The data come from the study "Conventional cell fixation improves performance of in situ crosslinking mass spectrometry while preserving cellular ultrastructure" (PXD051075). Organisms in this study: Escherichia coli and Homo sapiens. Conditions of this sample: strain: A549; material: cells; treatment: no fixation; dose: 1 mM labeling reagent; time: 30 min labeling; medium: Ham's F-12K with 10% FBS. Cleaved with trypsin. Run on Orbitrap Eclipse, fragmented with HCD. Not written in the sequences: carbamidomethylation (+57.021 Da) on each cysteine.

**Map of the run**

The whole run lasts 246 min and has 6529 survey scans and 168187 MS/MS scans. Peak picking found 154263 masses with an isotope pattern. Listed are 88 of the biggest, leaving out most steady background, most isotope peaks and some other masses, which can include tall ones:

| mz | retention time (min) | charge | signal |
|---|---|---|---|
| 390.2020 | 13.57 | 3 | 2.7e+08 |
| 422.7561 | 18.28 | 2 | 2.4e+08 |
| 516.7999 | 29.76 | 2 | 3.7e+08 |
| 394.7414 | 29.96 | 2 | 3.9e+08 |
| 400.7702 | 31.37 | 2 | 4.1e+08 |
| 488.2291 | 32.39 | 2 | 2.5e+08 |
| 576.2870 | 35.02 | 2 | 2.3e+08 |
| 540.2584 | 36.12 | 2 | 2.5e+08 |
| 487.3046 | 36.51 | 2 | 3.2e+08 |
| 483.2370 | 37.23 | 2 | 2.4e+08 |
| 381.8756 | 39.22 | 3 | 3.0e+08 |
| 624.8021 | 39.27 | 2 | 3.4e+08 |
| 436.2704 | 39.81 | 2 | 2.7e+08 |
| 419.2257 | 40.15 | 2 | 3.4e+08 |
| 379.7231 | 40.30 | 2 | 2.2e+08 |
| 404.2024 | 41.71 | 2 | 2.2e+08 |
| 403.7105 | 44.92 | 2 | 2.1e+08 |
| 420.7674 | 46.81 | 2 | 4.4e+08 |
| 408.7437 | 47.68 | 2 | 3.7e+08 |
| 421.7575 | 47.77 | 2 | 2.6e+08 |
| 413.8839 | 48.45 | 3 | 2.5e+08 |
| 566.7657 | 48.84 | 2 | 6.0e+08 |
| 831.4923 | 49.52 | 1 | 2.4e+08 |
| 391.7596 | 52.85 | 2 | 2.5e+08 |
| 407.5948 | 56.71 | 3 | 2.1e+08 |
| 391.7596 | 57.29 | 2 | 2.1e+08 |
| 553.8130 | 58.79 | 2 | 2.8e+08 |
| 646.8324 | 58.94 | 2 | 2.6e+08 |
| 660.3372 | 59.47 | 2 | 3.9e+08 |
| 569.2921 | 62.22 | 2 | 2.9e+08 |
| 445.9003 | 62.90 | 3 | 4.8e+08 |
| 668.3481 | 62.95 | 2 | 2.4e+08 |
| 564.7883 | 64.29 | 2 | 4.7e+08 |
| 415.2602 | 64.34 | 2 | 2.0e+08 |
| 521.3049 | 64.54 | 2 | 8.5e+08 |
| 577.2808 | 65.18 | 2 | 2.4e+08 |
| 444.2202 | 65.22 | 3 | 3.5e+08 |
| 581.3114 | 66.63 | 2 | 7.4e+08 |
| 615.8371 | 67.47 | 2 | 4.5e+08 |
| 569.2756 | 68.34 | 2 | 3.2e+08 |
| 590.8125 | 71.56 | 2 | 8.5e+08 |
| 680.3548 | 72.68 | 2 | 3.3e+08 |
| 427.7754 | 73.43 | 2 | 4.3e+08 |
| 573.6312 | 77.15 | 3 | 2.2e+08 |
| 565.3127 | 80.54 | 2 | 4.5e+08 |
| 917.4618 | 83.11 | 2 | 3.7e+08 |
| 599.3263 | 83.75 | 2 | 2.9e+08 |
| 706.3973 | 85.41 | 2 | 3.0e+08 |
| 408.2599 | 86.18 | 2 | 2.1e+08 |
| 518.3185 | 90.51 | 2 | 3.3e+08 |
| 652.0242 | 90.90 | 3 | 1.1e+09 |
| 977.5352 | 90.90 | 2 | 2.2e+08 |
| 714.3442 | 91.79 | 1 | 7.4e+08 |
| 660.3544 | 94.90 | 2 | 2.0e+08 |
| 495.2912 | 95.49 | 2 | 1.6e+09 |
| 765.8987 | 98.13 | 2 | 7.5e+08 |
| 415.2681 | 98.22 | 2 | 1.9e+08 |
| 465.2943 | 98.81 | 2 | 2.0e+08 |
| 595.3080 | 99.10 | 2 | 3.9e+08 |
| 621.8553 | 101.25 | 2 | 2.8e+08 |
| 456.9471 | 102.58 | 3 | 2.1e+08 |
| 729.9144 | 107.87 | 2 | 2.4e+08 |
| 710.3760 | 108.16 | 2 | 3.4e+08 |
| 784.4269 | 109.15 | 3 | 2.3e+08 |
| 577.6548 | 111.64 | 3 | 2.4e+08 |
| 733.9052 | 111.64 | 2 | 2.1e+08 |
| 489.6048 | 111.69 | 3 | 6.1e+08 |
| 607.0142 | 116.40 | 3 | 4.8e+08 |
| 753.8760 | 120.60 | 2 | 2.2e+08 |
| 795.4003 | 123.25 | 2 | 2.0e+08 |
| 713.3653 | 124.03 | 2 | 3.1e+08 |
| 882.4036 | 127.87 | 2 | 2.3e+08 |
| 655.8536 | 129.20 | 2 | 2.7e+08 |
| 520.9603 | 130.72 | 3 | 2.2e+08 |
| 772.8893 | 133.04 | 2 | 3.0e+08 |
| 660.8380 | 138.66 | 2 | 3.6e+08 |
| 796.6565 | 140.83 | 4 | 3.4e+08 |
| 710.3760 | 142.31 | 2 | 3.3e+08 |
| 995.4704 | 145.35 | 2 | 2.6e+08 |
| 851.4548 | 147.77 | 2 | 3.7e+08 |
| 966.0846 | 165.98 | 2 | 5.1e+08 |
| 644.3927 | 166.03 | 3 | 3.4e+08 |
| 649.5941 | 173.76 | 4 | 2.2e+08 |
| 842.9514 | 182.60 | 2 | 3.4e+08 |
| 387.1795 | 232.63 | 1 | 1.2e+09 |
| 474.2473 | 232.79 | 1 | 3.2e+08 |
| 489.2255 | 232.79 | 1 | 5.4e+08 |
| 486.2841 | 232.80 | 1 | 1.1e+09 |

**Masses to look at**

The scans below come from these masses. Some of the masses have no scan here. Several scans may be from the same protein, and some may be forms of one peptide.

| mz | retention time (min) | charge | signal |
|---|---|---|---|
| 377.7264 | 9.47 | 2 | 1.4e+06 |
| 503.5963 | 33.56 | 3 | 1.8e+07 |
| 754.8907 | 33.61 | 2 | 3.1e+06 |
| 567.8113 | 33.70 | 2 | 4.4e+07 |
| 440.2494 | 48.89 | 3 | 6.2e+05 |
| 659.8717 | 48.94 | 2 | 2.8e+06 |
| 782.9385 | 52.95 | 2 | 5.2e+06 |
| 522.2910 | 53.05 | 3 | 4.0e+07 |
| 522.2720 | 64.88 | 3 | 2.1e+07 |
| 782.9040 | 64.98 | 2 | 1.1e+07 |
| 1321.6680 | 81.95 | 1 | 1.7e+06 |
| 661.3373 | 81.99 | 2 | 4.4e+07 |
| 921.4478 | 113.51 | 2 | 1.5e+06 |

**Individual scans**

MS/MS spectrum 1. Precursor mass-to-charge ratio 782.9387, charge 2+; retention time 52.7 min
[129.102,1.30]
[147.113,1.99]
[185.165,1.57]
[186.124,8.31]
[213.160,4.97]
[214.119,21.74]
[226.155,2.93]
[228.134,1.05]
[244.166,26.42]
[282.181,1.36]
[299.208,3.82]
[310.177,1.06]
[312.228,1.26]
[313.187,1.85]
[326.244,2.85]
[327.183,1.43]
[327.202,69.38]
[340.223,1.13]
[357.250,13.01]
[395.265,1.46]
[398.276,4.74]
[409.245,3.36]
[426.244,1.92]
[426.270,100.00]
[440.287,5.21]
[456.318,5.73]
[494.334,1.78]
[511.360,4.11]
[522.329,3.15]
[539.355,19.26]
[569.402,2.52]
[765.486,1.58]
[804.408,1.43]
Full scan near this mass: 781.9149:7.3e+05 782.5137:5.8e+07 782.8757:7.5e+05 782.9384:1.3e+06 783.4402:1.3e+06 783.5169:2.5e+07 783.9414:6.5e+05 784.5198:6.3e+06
Call: unknown

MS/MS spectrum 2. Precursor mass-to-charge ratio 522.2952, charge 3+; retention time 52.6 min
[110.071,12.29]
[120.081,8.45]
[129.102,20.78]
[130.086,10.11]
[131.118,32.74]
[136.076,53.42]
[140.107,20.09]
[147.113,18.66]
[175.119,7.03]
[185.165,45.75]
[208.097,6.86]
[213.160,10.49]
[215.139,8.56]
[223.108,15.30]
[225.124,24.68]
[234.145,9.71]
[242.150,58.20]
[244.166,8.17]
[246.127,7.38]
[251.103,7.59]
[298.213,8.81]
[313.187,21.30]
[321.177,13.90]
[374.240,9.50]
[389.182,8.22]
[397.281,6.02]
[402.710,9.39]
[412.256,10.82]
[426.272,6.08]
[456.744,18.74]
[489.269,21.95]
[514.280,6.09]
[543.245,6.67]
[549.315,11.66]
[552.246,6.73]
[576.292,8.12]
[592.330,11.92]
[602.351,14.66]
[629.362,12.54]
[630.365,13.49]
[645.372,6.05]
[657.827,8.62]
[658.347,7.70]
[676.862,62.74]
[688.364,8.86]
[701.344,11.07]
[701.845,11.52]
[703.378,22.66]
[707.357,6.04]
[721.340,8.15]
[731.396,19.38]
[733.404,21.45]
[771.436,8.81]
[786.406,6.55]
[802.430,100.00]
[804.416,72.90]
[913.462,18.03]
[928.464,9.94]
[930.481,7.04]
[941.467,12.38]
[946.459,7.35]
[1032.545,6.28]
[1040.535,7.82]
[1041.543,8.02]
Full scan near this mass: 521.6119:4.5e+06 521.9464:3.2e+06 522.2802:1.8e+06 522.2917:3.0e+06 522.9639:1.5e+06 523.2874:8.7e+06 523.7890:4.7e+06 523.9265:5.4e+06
Call: VLK[Propionyl]QVHPDTGISSK - 0.90
Ion assignments: 804.42 = y8, 676.86 = y12^2, 185.17 = a2, 489.27 = y13^3, 733.40 = y13^2, 129.10 = y1-H2O, 147.11 = y1, 321.18 = y3, 941.47 = y9, 110.07 = imm. H, 592.33 = y6, 549.32 = K[Propionyl]QVH internal, 412.26 = K[Propionyl]QV internal, 213.16 = b2, 130.09 = y1-NH3, 234.15 = y2, 402.71 = y8^2, 576.29 = y11-NH3^2, 1041.54 = y10 13C, 1040.54 = y10, 786.41 = y8-H2O, 426.27 = LK[Propionyl]Q internal, 707.36 = y7, 397.28 = b3

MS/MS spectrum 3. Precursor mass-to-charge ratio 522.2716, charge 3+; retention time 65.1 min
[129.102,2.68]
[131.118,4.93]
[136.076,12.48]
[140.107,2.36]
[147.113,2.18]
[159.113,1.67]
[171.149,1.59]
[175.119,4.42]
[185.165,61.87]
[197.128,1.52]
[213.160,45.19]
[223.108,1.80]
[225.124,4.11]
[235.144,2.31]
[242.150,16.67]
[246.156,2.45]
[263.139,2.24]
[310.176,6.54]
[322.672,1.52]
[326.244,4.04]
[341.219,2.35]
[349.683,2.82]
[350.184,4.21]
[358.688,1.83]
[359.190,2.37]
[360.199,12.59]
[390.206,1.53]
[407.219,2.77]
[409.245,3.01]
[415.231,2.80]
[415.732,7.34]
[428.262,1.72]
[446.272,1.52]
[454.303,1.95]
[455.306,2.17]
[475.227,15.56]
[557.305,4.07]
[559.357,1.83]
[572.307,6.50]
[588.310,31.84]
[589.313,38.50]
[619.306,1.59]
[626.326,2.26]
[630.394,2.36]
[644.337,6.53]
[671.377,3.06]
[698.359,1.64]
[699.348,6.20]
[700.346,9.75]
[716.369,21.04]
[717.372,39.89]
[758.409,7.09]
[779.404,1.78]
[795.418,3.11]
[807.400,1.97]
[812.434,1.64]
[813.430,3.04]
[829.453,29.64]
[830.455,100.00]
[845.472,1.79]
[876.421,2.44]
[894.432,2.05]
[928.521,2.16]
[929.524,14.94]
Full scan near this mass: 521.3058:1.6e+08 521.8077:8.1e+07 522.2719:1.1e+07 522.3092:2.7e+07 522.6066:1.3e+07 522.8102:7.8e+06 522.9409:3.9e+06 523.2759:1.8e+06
Call: SRK[Propionyl]ESYSVYVYK - 0.40
Ion assignments: 136.08 = imm. Y, 758.41 = y6, 310.18 = y2, 644.34 = b5, 572.31 = y4, 557.31 = b4, 671.38 = y5, 409.25 = y3, 129.10 = y1-H2O, 876.42 = b7-H2O, 626.33 = b5-H2O, 147.11 = y1, 894.43 = b7, 807.40 = b6, 779.40 = a6, 428.26 = b3, 322.67 = b5^2

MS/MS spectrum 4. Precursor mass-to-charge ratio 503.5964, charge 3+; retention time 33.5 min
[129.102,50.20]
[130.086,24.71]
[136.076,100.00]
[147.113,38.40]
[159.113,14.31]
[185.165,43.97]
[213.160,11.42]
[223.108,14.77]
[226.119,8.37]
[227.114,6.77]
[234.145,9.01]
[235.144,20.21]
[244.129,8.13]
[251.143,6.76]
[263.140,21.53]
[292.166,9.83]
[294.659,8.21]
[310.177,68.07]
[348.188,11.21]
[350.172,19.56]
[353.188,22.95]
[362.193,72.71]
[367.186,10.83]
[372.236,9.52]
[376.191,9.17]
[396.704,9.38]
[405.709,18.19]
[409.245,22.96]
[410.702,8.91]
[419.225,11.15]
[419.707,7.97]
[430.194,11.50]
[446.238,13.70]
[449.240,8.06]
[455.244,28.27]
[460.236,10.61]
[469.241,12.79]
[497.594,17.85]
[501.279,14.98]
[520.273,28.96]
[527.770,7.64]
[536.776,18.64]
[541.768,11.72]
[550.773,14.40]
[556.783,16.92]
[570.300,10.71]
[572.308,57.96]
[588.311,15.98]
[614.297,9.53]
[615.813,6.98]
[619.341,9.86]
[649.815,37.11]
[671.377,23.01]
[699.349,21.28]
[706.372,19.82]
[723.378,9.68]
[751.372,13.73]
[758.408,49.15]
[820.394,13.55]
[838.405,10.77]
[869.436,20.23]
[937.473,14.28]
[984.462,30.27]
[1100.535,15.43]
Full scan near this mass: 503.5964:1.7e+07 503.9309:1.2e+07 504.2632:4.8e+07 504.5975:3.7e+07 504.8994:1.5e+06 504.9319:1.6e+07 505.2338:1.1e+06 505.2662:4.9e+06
Call: SRKESYSVYVYK - 0.99
Ion assignments: 136.08 = imm. Y, 310.18 = y2, 572.31 = y4, 129.10 = y1-H2O, 758.41 = y6, 147.11 = y1, 130.09 = y1-NH3, 671.38 = y5, 409.25 = y3, 263.14 = VY internal, 235.14 = VY-CO internal, 350.17 = YSV internal, 497.59 = prec-H2O^3, 588.31 = b5, 1100.54 = b9, 501.28 = b4, 550.77 = b9^2, 937.47 = b8, 751.37 = b6, 820.39 = b7-H2O, 469.24 = b8^2, 541.77 = b9-H2O^2, 367.19 = b6-H2O^2, 838.41 = b7, 570.30 = b5-H2O, 460.24 = b8-H2O^2, 292.17 = y2-H2O, 723.38 = a6, 372.24 = b3, 376.19 = b6^2, 410.70 = b7-H2O^2, 294.66 = b5^2, 449.24 = SVYV internal, 419.71 = b7^2, 227.11 = b2-NH3, 251.14 = b4^2
Probably mixed in: IVADKDYSVTANSK, charge 3, m/z 504.26; its peaks: 213.16 = b2, 234.15 = y2, 348.19 = y3, 419.23 = y4, 520.27 = y5, 619.34 = y6, 706.37 = y7, 869.44 = y8, 984.46 = y9

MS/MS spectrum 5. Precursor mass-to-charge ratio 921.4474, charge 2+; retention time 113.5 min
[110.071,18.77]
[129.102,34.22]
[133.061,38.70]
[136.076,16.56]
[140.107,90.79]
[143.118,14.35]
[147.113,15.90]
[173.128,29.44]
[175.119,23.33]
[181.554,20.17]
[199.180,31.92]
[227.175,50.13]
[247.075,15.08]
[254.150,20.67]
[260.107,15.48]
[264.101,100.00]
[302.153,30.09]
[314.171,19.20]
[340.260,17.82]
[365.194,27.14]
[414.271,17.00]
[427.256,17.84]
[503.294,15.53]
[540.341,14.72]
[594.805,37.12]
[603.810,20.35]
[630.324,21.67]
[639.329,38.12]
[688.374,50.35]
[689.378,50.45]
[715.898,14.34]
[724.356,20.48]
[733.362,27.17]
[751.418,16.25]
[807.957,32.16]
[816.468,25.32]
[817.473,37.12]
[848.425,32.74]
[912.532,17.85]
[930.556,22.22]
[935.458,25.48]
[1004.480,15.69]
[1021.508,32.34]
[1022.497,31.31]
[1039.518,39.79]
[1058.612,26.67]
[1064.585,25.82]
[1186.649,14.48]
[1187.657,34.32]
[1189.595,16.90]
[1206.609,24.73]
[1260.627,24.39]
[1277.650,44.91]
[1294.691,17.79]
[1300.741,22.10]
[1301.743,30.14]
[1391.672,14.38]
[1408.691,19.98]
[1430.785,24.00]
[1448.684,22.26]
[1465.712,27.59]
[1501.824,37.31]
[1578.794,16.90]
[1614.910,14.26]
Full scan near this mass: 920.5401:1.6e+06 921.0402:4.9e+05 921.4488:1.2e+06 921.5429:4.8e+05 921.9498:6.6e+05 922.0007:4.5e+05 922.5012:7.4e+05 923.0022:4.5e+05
Call: QVHPDTGISSK[Propionyl]AMGIMN - 0.90
Ion assignments: 264.10 = y2, 1277.65 = b12, 133.06 = y1, 639.33 = b12^2, 594.81 = b11-H2O^2, 848.43 = b8, 1022.50 = b10, 302.15 = MGI internal, 1465.71 = b14, 733.36 = b14^2, 365.19 = b3, 935.46 = b9, 1206.61 = b11, 1260.63 = b12-NH3, 1448.68 = b14-NH3, 630.32 = b12-H2O^2, 724.36 = b14-H2O^2, 603.81 = b11^2, 1408.69 = b13, 110.07 = imm. H, 1189.60 = b11-NH3, 1578.79 = b15, 1004.48 = b10-H2O, 260.11 = AMG internal, 247.08 = y2-NH3, 1391.67 = b13-NH3

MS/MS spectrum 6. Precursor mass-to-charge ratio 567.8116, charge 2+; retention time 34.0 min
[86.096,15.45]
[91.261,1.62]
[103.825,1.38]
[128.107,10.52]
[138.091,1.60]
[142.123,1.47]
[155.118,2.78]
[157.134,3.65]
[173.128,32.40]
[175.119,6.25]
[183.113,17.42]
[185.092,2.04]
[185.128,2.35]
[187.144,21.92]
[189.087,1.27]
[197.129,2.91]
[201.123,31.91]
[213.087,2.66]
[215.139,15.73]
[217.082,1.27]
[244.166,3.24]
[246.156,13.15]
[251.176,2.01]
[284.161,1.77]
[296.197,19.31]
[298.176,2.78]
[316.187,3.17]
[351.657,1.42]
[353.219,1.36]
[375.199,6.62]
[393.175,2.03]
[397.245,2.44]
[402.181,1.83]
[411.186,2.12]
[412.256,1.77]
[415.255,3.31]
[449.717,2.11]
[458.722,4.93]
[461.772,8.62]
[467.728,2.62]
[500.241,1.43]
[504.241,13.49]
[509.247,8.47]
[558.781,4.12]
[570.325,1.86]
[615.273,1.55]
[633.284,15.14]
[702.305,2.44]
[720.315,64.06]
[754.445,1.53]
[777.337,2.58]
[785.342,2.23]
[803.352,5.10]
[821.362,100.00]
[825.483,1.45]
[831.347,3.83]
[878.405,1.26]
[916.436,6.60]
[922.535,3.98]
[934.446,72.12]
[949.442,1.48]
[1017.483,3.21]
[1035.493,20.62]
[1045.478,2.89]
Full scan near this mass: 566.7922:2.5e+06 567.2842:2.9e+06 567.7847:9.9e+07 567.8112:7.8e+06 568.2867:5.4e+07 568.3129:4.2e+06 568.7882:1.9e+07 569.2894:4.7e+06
Call: PDPAK[Propionyl]SAPAPK - 0.40
Ion assignments: 461.77 = y9^2, 922.54 = y9, 244.17 = y2, 298.18 = y3-NH3, 213.09 = b2, 185.09 = a2, 570.33 = y6, 412.26 = y4, 754.45 = y7, 825.48 = y8

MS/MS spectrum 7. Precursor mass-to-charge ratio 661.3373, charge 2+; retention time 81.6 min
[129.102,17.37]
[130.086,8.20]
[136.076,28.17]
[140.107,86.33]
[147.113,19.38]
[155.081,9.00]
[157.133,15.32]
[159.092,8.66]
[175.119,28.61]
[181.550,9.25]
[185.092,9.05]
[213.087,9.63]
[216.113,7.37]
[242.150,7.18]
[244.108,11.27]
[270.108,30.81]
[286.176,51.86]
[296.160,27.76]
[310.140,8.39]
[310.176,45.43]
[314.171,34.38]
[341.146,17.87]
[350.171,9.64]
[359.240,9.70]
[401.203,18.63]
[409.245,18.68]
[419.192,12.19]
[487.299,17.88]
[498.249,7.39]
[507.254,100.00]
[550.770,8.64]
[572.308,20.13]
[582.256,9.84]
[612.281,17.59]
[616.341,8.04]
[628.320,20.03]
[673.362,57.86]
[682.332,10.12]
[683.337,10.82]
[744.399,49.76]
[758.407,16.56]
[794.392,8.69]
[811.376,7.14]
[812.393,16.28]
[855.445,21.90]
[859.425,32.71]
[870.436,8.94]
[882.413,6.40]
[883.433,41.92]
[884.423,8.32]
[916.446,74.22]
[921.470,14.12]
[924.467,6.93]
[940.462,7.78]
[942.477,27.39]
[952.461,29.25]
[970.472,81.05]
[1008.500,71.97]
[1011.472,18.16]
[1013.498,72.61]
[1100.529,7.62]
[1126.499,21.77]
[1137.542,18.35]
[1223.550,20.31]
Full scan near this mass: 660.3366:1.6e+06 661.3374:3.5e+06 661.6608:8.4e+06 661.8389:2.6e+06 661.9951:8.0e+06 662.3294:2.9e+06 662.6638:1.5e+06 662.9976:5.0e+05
Against scan 4, the neutral mass is about 187.11 Da lighter. Shared peaks include that scan's y1, y2, y3, y4 and y6. Moved by the same mass: scan 4's b4 to 314.17 (b2 here), b5 to 401.20 (b3 here).
Call: K[Propionyl]ESYSVYVYK - 0.90
Ion assignments: 1008.50 = y8, 286.18 = a2, 310.18 = y2, 314.17 = b2, 136.08 = imm. Y, 296.16 = b2-H2O, 572.31 = y4, 147.11 = y1, 409.25 = y3, 401.20 = b3, 1137.54 = y9, 129.10 = y1-H2O, 758.41 = y6, 157.13 = a1, 921.47 = y7, 350.17 = YSV internal, 130.09 = y1-NH3

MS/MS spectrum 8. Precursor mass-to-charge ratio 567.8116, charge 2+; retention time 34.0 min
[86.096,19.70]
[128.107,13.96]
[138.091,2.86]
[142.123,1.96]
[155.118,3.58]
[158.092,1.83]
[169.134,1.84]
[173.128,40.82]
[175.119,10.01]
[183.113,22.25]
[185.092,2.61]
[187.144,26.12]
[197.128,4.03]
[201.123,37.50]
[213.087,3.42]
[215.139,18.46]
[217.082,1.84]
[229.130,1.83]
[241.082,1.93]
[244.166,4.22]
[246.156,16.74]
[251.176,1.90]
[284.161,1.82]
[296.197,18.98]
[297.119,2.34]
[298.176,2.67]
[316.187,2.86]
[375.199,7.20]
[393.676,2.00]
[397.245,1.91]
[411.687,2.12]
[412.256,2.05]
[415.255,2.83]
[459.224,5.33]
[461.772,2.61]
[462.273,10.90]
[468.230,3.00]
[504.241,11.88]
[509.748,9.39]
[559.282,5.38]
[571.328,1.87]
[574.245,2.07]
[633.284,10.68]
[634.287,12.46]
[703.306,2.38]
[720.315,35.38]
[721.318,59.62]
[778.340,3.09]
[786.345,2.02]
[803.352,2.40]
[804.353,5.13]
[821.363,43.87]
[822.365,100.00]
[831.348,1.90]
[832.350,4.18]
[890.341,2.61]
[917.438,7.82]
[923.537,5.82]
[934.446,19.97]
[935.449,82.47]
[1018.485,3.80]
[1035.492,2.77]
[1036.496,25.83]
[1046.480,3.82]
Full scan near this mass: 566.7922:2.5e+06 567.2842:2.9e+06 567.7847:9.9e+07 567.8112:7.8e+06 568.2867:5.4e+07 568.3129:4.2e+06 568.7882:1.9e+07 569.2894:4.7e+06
Call: not identified

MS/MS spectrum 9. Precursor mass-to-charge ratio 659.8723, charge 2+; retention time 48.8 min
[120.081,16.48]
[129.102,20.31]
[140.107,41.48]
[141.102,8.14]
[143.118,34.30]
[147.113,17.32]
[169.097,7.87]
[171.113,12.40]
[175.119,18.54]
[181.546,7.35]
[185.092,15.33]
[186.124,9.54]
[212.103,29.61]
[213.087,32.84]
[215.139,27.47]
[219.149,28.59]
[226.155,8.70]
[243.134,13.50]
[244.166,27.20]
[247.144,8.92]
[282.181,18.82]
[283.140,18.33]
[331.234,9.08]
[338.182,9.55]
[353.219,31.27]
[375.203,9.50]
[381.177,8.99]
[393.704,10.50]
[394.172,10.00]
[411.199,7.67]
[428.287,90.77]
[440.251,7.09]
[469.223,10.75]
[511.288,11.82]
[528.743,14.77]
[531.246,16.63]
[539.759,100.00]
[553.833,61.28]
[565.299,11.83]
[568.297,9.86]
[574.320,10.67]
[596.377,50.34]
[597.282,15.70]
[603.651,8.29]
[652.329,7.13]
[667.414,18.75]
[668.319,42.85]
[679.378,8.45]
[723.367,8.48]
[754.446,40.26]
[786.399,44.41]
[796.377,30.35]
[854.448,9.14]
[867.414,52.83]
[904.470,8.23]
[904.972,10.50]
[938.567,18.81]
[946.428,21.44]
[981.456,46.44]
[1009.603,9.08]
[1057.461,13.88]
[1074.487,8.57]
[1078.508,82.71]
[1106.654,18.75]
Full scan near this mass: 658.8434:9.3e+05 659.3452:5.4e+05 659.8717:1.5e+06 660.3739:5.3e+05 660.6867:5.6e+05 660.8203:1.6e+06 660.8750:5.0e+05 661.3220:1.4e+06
Call: PDPAK[Propionyl]SAPAPK[Propionyl]K - 0.90
Ion assignments: 428.29 = y3, 553.83 = y10^2, 596.38 = y5, 754.45 = y7, 213.09 = b2, 353.22 = PAK[Propionyl] internal, 129.10 = y1-H2O, 938.57 = y8, 667.41 = y6, 1106.65 = y10, 147.11 = y1, 185.09 = a2, 565.30 = b5, 511.29 = PAK[Propionyl]SA internal, 331.23 = y2, 1009.60 = y9, 381.18 = b4, 723.37 = b7, 652.33 = b6, 440.25 = PAK[Propionyl]S internal

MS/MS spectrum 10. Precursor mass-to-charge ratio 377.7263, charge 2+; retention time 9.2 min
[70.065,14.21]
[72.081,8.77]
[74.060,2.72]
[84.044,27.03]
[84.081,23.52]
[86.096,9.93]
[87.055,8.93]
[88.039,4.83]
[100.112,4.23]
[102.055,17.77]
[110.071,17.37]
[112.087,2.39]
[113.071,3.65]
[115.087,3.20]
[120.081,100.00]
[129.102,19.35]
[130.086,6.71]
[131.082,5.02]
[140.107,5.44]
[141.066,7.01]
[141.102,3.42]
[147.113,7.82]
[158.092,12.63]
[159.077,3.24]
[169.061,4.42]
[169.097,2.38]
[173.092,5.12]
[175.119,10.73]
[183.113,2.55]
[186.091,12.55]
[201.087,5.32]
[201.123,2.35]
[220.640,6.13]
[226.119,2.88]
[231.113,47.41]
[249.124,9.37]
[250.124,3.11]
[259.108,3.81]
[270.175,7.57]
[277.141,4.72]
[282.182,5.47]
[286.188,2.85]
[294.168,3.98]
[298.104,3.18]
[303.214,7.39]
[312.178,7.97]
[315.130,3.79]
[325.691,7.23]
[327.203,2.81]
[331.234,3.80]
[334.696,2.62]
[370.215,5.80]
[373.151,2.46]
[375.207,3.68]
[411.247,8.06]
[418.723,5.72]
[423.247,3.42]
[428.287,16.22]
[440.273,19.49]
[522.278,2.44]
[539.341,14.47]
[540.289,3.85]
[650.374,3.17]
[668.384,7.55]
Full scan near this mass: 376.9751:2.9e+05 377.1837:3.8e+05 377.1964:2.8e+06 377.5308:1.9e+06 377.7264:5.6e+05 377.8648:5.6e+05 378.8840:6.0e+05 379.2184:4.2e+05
Call: SAPAPK[Propionyl]K - 0.40
Ion assignments: 84.08 = imm. K-NH3, 129.10 = y1-H2O, 428.29 = y3, 70.07 = imm. P, 147.11 = y1, 325.69 = y6-NH3^2, 141.07 = b2-H2O, 130.09 = y1-NH3, 131.08 = a2, 331.23 = y2, 159.08 = b2

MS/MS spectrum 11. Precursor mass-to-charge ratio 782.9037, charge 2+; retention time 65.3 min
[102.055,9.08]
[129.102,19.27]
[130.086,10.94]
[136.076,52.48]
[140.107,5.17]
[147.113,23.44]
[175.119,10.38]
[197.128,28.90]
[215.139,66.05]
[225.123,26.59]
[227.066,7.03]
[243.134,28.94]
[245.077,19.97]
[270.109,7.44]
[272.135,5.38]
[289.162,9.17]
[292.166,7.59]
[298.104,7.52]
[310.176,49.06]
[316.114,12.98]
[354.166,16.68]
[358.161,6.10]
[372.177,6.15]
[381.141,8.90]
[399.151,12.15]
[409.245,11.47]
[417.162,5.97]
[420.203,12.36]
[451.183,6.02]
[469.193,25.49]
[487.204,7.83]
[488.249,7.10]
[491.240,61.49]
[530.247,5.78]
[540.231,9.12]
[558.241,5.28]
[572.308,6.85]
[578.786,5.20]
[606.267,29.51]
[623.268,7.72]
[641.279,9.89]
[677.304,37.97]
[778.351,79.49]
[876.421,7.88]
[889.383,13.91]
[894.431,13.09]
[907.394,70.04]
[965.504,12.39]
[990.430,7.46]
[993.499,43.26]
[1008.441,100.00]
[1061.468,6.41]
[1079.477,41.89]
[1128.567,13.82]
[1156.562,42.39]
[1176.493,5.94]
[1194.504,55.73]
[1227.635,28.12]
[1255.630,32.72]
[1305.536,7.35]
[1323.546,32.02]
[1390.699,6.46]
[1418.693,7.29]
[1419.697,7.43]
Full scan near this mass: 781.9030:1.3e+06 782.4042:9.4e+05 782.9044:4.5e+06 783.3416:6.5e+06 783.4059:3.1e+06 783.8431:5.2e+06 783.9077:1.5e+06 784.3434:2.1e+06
Call: SRK[Propionyl]ESYSVYVYK - 0.40
Ion assignments: 136.08 = imm. Y, 310.18 = y2, 993.50 = b8, 1156.56 = b9, 1255.63 = b10, 1227.64 = a10, 147.11 = y1, 129.10 = y1-H2O, 1128.57 = a9, 894.43 = b7, 965.50 = a8, 409.25 = y3, 130.09 = y1-NH3, 102.06 = imm. E, 876.42 = b7-H2O, 292.17 = y2-H2O, 1419.70 = b11 13C, 1418.69 = b11, 488.25 = b8-H2O^2, 572.31 = y4, 1390.70 = a11, 578.79 = b9^2

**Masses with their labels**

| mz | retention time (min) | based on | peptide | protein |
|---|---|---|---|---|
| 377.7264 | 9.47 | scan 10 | SAPAPK[Propionyl]K (only a guess) | H2BC9 (or a close relative), if the peptide is right |
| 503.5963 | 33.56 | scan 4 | SRKESYSVYVYK | H2BC9 (or a close relative) |
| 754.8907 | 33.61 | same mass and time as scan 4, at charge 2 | SRKESYSVYVYK | H2BC9 (or a close relative) |
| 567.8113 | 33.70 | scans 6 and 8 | PDPAK[Propionyl]SAPAPK (only a guess) | H2BC9 (or a close relative), if the peptide is right |
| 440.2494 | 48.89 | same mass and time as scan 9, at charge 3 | PDPAK[Propionyl]SAPAPK[Propionyl]K | H2BC9 (or a close relative) |
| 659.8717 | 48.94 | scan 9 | PDPAK[Propionyl]SAPAPK[Propionyl]K | H2BC9 (or a close relative) |
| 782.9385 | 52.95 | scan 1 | not assigned | - |
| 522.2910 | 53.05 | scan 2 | VLK[Propionyl]QVHPDTGISSK | H2BC9 (or a close relative) |
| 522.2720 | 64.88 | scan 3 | SRK[Propionyl]ESYSVYVYK (only a guess) | H2BC9 (or a close relative), if the peptide is right |
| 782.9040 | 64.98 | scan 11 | SRK[Propionyl]ESYSVYVYK (only a guess) | H2BC9 (or a close relative), if the peptide is right |
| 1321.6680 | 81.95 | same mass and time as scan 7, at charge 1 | K[Propionyl]ESYSVYVYK | H2BC9 (or a close relative) |
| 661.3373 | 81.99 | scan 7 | K[Propionyl]ESYSVYVYK | H2BC9 (or a close relative) |
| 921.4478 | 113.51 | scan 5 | QVHPDTGISSK[Propionyl]AMGIMN | H2BC9 (or a close relative) |

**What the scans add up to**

- Scans 2, 4, 5, 7 and 9: 5 peptides of Histone H2B type 1-H (H2BC9, Q93079). These scans cover residues 2-13 and 33-64 of its 126 residues. Each could also come from a close relative. Scans 3, 6, 10 and 11 may belong here too.